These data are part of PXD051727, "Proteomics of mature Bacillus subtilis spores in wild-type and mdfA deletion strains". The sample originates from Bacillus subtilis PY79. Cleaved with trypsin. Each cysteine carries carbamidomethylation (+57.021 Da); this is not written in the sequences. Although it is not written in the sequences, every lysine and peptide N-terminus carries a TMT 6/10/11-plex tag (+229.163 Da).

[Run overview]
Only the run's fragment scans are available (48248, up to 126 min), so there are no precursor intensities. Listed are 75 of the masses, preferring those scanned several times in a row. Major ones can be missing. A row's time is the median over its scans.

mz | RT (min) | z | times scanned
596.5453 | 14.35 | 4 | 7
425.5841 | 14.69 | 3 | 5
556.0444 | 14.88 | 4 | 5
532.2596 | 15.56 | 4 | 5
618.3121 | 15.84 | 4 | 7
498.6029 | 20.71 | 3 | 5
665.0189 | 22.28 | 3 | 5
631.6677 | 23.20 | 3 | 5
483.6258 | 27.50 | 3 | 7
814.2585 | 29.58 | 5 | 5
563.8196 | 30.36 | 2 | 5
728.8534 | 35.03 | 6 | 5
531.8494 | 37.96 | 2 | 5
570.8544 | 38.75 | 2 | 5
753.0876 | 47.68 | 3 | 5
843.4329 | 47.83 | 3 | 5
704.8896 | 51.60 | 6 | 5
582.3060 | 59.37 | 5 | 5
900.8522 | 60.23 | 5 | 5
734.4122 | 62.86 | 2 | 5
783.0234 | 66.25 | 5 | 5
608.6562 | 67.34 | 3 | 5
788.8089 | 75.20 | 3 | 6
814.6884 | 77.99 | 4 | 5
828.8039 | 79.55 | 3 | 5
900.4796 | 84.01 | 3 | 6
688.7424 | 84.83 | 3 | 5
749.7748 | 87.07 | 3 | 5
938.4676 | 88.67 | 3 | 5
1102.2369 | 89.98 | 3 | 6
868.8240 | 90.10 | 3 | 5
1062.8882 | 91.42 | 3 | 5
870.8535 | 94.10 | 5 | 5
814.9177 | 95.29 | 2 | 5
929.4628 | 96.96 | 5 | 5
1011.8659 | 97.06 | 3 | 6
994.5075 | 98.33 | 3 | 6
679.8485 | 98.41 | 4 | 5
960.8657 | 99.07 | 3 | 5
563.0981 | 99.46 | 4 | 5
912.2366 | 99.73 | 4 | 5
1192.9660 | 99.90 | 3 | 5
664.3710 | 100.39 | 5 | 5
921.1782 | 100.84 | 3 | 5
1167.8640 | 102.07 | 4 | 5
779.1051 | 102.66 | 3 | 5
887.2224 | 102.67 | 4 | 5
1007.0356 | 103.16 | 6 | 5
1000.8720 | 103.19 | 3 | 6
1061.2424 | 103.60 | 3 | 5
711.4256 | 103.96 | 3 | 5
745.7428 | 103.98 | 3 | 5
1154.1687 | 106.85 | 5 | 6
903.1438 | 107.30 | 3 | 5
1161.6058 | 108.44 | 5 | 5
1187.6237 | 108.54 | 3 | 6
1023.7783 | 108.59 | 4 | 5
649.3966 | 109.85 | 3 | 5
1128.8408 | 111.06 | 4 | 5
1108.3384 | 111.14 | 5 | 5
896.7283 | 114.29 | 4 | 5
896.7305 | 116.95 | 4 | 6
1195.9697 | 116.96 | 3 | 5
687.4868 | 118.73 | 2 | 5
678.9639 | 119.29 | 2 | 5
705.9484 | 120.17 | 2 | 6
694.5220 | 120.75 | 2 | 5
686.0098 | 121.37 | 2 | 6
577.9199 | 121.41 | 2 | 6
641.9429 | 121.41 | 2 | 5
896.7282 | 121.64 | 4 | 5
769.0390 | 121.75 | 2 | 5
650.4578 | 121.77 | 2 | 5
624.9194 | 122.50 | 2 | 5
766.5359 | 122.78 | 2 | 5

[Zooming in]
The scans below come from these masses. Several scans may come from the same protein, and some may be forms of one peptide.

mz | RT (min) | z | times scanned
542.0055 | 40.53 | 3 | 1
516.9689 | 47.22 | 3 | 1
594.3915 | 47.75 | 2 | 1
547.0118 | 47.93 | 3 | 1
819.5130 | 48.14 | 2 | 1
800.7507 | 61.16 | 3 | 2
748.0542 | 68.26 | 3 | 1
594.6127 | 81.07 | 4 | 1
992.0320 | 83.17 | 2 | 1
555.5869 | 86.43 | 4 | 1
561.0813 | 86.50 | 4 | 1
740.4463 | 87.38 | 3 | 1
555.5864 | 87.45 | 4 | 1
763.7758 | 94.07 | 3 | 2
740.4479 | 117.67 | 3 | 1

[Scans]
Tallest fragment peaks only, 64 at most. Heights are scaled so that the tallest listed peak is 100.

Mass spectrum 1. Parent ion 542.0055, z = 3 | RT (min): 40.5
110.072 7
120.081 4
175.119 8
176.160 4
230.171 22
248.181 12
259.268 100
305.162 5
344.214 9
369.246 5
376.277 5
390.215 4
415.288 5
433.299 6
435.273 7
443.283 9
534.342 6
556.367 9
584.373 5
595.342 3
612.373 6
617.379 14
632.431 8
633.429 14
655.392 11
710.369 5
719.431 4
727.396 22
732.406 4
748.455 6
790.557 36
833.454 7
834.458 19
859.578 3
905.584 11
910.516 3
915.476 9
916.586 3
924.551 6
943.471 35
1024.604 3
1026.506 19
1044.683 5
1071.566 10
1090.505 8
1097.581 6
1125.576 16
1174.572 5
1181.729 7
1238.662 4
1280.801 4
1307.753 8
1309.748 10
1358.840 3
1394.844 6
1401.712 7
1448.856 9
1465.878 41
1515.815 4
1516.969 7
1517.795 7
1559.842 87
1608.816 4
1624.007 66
Assignments: y1 376.277 | y2 433.299 | y3 790.557 | y4 905.584 | y6 1181.729 | y7 1280.801 | b1 344.214 | b2 443.283 | b3 556.367 | b4 719.431 | b5 834.458 | a2 415.288 | precursor 1624.007 | whole tag 230.171
Possible peptides:
#1 NVLYN[Deamidated]KGK (prob. 99%)

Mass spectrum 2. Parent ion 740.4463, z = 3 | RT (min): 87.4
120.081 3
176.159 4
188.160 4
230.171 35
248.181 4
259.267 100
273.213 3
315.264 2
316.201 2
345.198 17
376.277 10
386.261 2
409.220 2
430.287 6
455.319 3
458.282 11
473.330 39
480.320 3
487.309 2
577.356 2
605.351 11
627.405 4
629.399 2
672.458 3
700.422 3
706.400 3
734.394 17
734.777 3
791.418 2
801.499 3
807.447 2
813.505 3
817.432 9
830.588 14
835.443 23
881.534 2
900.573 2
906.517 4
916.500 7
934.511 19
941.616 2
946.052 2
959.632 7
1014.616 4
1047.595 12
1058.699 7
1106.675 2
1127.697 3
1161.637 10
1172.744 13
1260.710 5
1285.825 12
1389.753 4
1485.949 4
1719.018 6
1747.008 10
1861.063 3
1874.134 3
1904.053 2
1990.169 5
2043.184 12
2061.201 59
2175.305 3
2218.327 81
Assignments: y1 376.277 | y2 473.330 | y3 830.588 | y4 959.632 | y4^2 480.320 | y5 1058.699 | y6 1172.744 | y7 1285.825 | y9 1485.949 | y11^2 881.534 | b1 345.198 | b2 458.282 | b3 605.351 | b4 734.394 | b5 835.443 | b6 934.511 | b7 1047.595 | b8 1161.637 | b9 1260.710 | b10 1389.753 | b11 1747.008 | y2-H2O 455.319 | y4-H2O 941.616 | b5-H2O 817.432 | b6-H2O 916.500 | a2 430.287 | a3 577.356 | a4 706.400 | a5 807.447 | a6 906.517 | a11 1719.018 | precursor-NH3^3 734.777 | internal EK 487.309 | internal NVEK 700.422 | Imm-F 120.081 | whole tag 230.171
Possible peptides:
#1 DLFETVLNVEKPK (prob. 99%)

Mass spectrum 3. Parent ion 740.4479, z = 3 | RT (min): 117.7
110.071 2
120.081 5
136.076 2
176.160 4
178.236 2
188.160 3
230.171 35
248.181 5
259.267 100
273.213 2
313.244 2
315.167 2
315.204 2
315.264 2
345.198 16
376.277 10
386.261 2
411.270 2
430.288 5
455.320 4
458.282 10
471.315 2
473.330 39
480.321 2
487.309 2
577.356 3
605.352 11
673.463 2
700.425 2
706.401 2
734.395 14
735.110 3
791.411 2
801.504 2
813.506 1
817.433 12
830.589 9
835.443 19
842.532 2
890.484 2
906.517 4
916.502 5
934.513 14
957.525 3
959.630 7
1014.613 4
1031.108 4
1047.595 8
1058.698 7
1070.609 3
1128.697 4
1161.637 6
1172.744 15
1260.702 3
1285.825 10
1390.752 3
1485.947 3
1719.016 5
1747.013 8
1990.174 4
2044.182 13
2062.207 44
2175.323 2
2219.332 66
The same precursor as scan 2, but 30 min later. Shared peaks include that scan's y2, y3, y4, y4^2, y5, y6, y7 and y9.
Assignments: y1 376.277 | y2 473.330 | y3 830.589 | y4 959.630 | y4^2 480.321 | y5 1058.698 | y6 1172.744 | y7 1285.825 | y9 1485.947 | b1 345.198 | b2 458.282 | b3 605.352 | b4 734.395 | b5 835.443 | b6 934.513 | b7 1047.595 | b8 1161.637 | b9 1260.702 | b11 1747.013 | y2-H2O 455.320 | y4-H2O^2 471.315 | b5-H2O 817.433 | b6-H2O 916.502 | a2 430.288 | a3 577.356 | a4 706.401 | a6 906.517 | a11 1719.016 | precursor 2219.332 | internal EK 487.309 | internal NVEK 700.425 | Imm-F 120.081 | whole tag 230.171
Possible peptides:
#1 DLFETVLNVEKPK (prob. 99%)

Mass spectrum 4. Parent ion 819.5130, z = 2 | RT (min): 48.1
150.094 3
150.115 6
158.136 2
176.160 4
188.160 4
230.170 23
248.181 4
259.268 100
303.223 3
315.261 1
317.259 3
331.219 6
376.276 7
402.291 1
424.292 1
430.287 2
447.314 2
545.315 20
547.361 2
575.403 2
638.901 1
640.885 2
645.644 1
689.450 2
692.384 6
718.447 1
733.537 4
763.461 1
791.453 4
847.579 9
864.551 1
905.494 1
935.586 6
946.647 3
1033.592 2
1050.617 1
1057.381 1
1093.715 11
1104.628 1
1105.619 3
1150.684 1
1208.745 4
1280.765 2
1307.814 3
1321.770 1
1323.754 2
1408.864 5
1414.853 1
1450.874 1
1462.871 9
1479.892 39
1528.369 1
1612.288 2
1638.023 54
Assignments: y1 376.276 | y2 733.537 | y3 847.579 | y4 946.647 | y5 1093.715 | y5^2 547.361 | y6 1208.745 | y7 1307.814 | b1 331.219 | b2 430.287 | b3 545.315 | b4 692.384 | b5 791.453 | b6 905.494 | a1 303.223 | a2 402.291 | a5 763.461 | precursor 1638.023 | internal FVNK 718.447 | whole tag 230.170
Possible peptides:
#1 TVDFVNKK (prob. 99%)

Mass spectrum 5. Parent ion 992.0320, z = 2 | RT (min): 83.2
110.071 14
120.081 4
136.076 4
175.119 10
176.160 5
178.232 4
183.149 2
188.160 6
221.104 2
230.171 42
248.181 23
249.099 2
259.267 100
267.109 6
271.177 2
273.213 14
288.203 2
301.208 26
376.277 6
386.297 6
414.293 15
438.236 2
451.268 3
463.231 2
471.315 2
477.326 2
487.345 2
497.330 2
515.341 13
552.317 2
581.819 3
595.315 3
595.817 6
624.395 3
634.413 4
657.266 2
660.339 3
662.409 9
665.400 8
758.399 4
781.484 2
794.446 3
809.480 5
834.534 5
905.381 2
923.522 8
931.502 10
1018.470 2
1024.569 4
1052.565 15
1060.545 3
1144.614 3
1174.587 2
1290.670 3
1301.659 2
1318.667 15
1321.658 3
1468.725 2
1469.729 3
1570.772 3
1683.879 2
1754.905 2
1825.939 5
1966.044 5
Assignments: y1 175.119 | y2 288.203 | y3 451.268 | y4 552.317 | y5 665.400 | y6 794.446 | y7 931.502 | y8 1060.545 | y9 1174.587 | y10 1321.658 | y11 1468.725 | b1 301.208 | b2 414.293 | b3 515.341 | b4 662.409 | b5 809.480 | b6 923.522 | b7 1052.565 | b8^2 595.315 | b9 1318.667 | y2-NH3 271.177 | b3-H2O 497.330 | a1 273.213 | a2 386.297 | a3 487.345 | a4 634.413 | a5 781.484 | a7 1024.569 | a9 1290.670 | internal EH-H2O 249.099 | internal EH 267.109 | Imm-H 110.071 | Imm-F 120.081 | Imm-Y 136.076 | whole tag 230.171 | y11 13C 1469.729
Possible peptides:
#1 ALTFFNEHELTYLR (prob. 99%)

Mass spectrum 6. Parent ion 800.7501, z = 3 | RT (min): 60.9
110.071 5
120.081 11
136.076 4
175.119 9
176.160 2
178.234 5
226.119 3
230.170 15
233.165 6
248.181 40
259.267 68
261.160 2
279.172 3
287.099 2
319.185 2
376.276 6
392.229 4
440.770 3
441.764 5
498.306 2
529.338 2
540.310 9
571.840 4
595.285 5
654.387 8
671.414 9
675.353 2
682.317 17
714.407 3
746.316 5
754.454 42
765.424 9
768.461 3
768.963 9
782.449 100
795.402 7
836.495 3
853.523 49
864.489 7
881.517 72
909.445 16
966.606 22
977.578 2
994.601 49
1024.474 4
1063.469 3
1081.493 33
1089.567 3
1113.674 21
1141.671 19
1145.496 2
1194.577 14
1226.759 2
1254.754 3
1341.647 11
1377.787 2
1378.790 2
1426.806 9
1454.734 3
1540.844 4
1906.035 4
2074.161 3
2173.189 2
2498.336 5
Assignments: y1 175.119 | y6 746.316 | y10 1145.496 | b3^2 279.172 | b4 654.387 | b5 782.449 | b6 881.517 | b7 994.601 | b8 1141.671 | b9 1254.754 | b11 1426.806 | b12 1540.844 | y5-CH4SO 595.285 | y6-CH4SO 682.317 | y7-CH4SO 795.402 | y8-CH4SO 909.445 | y9-CH4SO 1024.474 | y10-CH4SO 1081.493 | y11-CH4SO 1194.577 | y12-CH4SO 1341.647 | y13-CH4SO 1454.734 | b3-NH3 540.310 | b4-NH3^2 319.185 | b5-NH3 765.424 | b6-NH3 864.489 | b7-NH3 977.578 | a3 529.338 | a5 754.454 | a6 853.523 | a7 966.606 | a8 1113.674 | a9 1226.759 | internal PQ 226.119 | internal IF-CO 233.165 | internal IF 261.160 | internal GN[Deamidated]N 287.099 | Imm-F 120.081 | Imm-Y 136.076 | whole tag 230.170
Possible peptides:
#1 RGNPQVIFIGN[Deamidated]NISSSYM[Oxidation]R via the M+1 peak (prob. 85%)
#2 RGNPQVIFIGNN[Deamidated]ISSSYM[Oxidation]R via the M+1 peak (prob. 5%)

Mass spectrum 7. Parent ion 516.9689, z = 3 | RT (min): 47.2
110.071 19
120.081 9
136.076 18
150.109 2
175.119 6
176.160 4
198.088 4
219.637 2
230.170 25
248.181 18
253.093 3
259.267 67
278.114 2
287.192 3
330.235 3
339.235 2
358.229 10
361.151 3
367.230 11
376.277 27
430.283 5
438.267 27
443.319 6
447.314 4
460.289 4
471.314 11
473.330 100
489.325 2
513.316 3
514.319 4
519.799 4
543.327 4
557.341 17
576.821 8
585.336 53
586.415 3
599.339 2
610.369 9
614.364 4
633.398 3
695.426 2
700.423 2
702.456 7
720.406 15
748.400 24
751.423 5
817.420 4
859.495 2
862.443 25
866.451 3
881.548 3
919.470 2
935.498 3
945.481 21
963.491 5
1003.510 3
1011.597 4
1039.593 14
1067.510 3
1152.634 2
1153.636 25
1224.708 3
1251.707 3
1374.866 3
Assignments: y1 376.277 | y2 473.330 | y3 586.415 | b1 367.230 | b2 438.267 | b2^2 219.637 | b3 585.336 | b4 748.400 | b5 862.443 | b6 963.491 | b6-H2O 945.481 | a1 339.235 | a3 557.341 | a4 720.406 | a6 935.498 | internal YN 278.114 | Imm-H 110.071 | Imm-F 120.081 | Imm-Y 136.076 | whole tag 230.170
Possible peptides:
#1 HAFYNTLPK (prob. 99%)

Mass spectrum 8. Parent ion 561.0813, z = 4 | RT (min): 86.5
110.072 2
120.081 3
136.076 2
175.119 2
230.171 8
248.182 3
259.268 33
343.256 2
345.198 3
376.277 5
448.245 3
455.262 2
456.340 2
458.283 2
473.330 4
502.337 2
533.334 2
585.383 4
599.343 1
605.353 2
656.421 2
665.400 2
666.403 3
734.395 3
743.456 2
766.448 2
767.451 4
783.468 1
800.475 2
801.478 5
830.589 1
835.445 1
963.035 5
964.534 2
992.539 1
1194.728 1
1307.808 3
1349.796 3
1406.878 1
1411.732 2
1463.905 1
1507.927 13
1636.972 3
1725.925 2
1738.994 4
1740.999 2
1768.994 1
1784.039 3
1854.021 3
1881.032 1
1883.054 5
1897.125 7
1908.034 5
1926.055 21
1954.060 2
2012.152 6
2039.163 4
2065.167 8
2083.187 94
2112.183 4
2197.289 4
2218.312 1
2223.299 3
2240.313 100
Assignments: y1 376.277 | y2 473.330 | y3 830.589 | y6 1194.728 | y7 1307.808 | y8 1406.878 | y9 1507.927 | y10 1636.972 | y11 1784.039 | y12 1897.125 | b1 345.198 | b2 458.283 | b3 605.353 | b4 734.395 | b5 835.445 | b10 1411.732 | b11 1768.994 | a11 1740.999 | Imm-F 120.081 | whole tag 230.171
Possible peptides:
#1 DLFETVLNVEKPK and a sodium ion in place of a proton (+21.982 Da), position not fixed by the fragments (prob. 40%)

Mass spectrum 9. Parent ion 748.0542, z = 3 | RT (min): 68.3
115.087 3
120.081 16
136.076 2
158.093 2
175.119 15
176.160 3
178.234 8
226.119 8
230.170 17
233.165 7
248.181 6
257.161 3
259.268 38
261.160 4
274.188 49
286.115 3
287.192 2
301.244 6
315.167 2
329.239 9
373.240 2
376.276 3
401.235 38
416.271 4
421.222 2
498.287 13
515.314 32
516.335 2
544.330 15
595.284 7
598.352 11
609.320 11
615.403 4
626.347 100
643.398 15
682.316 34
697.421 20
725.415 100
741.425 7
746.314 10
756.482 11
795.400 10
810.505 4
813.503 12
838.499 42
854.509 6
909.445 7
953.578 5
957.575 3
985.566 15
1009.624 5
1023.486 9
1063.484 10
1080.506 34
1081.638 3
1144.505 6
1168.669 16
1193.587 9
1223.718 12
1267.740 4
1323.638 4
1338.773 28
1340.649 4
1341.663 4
Assignments: y1 175.119 | y6 746.314 | y10 1144.505 | b1 287.192 | b2 401.235 | b3 498.287 | b4 626.347 | b5 725.415 | b6 838.499 | b7 985.566 | y1-NH3 158.093 | y3-CH4SO 421.222 | y5-CH4SO 595.284 | y6-CH4SO 682.316 | y7-CH4SO 795.400 | y8-CH4SO 909.445 | y9-CH4SO 1023.486 | y10-CH4SO 1080.506 | y11-CH4SO 1193.587 | b4-NH3 609.320 | a2 373.240 | a4 598.352 | a5 697.421 | a6 810.505 | a7 957.575 | internal PQ 226.119 | internal IF-CO 233.165 | internal IF 261.160 | internal GNN 286.115 | internal NIS 315.167 | Imm-F 120.081 | Imm-Y 136.076 | whole tag 230.170
Possible peptides:
#1 GNPQVIFIGNNISSSYM[Oxidation]R (prob. 99%)
Probably co-isolated: VSQVLGPVVDVR, 2+, precursor 748.95. Ions: y2 274.188 | b2 416.271 | b3 544.330 | b4 643.398 | y7 741.425 | b5 756.482 | b6 813.503 | y8 854.509 | y9 953.578 | b8 1009.624 | y10 1081.638 | y11 1168.669 | b10 1223.718

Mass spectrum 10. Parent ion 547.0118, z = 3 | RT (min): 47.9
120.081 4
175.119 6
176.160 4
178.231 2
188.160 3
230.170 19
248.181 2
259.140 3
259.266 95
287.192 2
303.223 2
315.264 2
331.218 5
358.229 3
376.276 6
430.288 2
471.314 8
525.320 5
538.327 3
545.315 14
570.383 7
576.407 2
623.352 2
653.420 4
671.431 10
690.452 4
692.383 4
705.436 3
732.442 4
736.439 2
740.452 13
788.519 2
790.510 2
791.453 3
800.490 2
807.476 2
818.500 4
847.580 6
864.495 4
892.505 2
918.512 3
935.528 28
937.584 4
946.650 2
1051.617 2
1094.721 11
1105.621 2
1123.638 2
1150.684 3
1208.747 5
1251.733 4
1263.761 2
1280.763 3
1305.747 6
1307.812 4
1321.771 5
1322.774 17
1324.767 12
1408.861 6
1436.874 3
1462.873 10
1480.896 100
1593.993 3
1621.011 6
Assignments: y1 376.276 | y3 847.580 | y4 946.650 | y6 1208.747 | y7 1307.812 | b1 331.218 | b2 430.288 | b3 545.315 | b4 692.383 | b5 791.453 | a1 303.223 | Imm-F 120.081 | whole tag 230.170
Possible peptides:
#1 TVDFVNKK via the M+1 peak (prob. 85%)

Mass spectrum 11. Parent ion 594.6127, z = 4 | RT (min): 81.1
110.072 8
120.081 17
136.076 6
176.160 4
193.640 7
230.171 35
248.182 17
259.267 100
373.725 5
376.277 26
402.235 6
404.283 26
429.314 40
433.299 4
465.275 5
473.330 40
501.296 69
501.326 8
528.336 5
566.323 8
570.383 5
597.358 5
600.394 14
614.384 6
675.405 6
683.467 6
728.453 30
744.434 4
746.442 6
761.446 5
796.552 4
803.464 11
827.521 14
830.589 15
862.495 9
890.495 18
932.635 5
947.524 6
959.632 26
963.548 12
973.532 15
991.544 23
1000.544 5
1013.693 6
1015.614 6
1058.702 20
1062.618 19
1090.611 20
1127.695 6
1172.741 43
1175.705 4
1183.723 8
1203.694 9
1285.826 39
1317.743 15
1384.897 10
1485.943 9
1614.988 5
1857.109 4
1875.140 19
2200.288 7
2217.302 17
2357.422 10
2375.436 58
Relative to scan 3, this peptide measures about 156.10 Da heavier. Recurring here: that scan's y1, y2, y3, y4, y5, y6, y7 and y9. Moved by the same mass: that scan's b1 to 501.296 (b2 here), b2 to 614.384 (b3 here), b3 to 761.446 (b4 here), b4 to 890.495 (b5 here), b5 to 991.544 (b6 here).
Assignments: y1 376.277 | y2 473.330 | y3 830.589 | y4 959.632 | y5 1058.702 | y6 1172.741 | y7 1285.826 | y8 1384.897 | y9 1485.943 | y10 1614.988 | y12 1875.140 | b1^2 193.640 | b2 501.296 | b3 614.384 | b4 761.446 | b5 890.495 | b6 991.544 | b7 1090.611 | b8 1203.694 | b9 1317.743 | b3-NH3 597.358 | b6-H2O 973.532 | a5 862.495 | a6 963.548 | a7 1062.618 | a8 1175.705 | precursor 2375.436 | Imm-F 120.081 | whole tag 230.171
Possible peptides:
#1 RDLFETVLNVEKPK (prob. 99%)

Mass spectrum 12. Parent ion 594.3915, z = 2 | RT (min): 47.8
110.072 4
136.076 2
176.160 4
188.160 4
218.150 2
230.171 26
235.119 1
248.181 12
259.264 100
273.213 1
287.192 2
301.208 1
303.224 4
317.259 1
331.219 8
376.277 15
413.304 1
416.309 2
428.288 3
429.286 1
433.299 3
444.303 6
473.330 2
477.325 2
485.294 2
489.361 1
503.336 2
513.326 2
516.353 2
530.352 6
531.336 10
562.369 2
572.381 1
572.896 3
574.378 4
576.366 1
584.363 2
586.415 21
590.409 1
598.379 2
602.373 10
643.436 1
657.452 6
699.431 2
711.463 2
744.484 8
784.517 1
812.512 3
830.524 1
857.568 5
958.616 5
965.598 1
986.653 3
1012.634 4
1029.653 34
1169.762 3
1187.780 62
Assignments: y1 376.277 | y2 489.361 | y3 586.415 | y4 657.452 | y5 744.484 | y6 857.568 | y6^2 429.286 | b1 331.219 | b2 444.303 | b3 531.336 | b4 602.373 | b5 699.431 | b6 812.512 | b3-H2O 513.326 | b4-H2O 584.363 | a1 303.224 | a2 416.309 | a3 503.336 | a4 574.378 | a6 784.517 | precursor 1187.780 | whole tag 230.171
Possible peptides:
#1 TISAPLK (prob. 99%)

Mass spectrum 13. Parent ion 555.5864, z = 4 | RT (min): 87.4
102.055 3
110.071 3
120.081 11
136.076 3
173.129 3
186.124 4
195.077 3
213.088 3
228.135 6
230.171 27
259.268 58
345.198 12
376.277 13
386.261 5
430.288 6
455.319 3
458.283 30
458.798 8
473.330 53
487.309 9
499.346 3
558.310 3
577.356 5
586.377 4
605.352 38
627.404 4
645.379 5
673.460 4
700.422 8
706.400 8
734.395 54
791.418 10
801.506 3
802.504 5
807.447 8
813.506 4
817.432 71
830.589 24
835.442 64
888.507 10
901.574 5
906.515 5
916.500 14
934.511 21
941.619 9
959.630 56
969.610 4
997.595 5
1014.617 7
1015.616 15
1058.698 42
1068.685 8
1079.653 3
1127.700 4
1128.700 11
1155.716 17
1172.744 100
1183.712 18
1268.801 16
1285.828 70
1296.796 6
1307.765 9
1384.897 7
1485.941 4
Same neutral mass as scan 2, in a different charge state and at about the same time. Recurring here: that scan's y1, y2, y3, y4, y5, y6, y7 and y9.
Assignments: y1 376.277 | y2 473.330 | y3 830.589 | y4 959.630 | y5 1058.698 | y6 1172.744 | y7 1285.828 | y8 1384.897 | y9 1485.941 | b1 345.198 | b2 458.283 | b3 605.352 | b4 734.395 | b5 835.442 | b6 934.511 | y2-H2O 455.319 | y4-H2O 941.619 | y6-NH3 1155.716 | y7-NH3 1268.801 | b5-H2O 817.432 | b6-H2O 916.500 | a2 430.288 | a3 577.356 | a4 706.400 | a5 807.447 | a6 906.515 | internal LN 228.135 | internal EK 487.309 | internal VEK 586.377 | internal NVEK 700.422 | Imm-E 102.055 | Imm-F 120.081 | whole tag 230.171
Possible peptides:
#1 DLFETVLNVEKPK (prob. 99%)

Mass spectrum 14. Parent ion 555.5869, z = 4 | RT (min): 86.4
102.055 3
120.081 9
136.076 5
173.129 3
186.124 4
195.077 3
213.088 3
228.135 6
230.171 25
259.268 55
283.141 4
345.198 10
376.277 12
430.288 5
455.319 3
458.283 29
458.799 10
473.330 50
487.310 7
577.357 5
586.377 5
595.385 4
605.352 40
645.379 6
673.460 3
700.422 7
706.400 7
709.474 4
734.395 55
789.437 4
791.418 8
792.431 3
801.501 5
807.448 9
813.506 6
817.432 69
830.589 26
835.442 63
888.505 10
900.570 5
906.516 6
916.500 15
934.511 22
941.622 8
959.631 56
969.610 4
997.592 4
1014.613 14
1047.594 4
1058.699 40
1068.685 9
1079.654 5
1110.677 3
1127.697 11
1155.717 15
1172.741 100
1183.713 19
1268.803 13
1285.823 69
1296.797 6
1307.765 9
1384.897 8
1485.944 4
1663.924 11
The same neutral mass as scan 2, in a different charge state. The peaks in common include that scan's y1, y2, y3, y4, y5, y6, y7 and y9.
Assignments: y1 376.277 | y2 473.330 | y3 830.589 | y4 959.631 | y5 1058.699 | y6 1172.741 | y7 1285.823 | y8 1384.897 | y9 1485.944 | b1 345.198 | b2 458.283 | b3 605.352 | b4 734.395 | b5 835.442 | b6 934.511 | b7 1047.594 | y2-H2O 455.319 | y4-H2O 941.622 | y6-NH3 1155.717 | y7-NH3 1268.803 | b5-H2O 817.432 | b6-H2O 916.500 | a2 430.288 | a3 577.357 | a4 706.400 | a5 807.448 | a6 906.516 | internal LN 228.135 | internal EK 487.310 | internal VEK 586.377 | internal NVEK 700.422 | Imm-E 102.055 | Imm-F 120.081 | whole tag 230.171
Possible peptides:
#1 DLFETVLNVEKPK (prob. 99%)

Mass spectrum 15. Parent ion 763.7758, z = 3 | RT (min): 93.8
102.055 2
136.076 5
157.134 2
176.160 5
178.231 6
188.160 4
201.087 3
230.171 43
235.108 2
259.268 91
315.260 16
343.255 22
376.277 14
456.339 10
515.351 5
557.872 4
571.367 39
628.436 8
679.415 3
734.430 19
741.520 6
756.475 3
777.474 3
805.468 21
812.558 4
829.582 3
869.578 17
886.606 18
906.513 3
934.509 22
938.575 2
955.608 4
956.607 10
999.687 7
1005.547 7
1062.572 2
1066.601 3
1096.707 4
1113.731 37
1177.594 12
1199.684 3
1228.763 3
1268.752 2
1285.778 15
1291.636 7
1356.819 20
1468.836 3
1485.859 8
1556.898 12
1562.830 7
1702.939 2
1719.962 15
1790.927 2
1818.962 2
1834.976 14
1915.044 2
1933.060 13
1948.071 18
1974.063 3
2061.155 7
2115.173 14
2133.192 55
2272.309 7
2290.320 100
Assignments: nothing assigned
Possible peptides: not identified

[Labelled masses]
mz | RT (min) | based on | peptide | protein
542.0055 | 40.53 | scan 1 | NVLYN[Deamidated]KGK | pgi
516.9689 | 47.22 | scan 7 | HAFYNTLPK | pgi
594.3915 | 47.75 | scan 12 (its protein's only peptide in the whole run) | TISAPLK | rbsB (rests on one peptide)
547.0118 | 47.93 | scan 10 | TVDFVNKK via the M+1 peak | pgi
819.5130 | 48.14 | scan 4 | TVDFVNKK | pgi
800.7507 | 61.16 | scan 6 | RGNPQVIFIGN[Deamidated]NISSSYM[Oxidation]R via the M+1 peak | pgi
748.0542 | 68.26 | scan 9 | GNPQVIFIGNNISSSYM[Oxidation]R | pgi
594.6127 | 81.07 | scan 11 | RDLFETVLNVEKPK | pgi
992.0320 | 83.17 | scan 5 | ALTFFNEHELTYLR | pgi
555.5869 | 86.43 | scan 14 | DLFETVLNVEKPK | pgi
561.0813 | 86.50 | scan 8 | DLFETVLNVEKPK with a sodium ion in place of a proton (+21.982 Da) (unlocalised) (only a guess) | pgi, if the peptide is right
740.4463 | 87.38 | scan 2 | DLFETVLNVEKPK | pgi
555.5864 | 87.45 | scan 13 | DLFETVLNVEKPK | pgi
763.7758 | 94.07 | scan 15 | not assigned | -
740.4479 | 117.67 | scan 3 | DLFETVLNVEKPK | pgi

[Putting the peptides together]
- Scans 1, 2, 3, 4, 5, 6, 7, 9, 10, 11, 13 and 14: 8 peptides of Glucose-6-phosphate isomerase (pgi, P80860). These scans cover residues 11-24, 97-105, 108-126, 258-265, 322-335 and 357-364 of its 450 residues. Scan 8 may belong here too.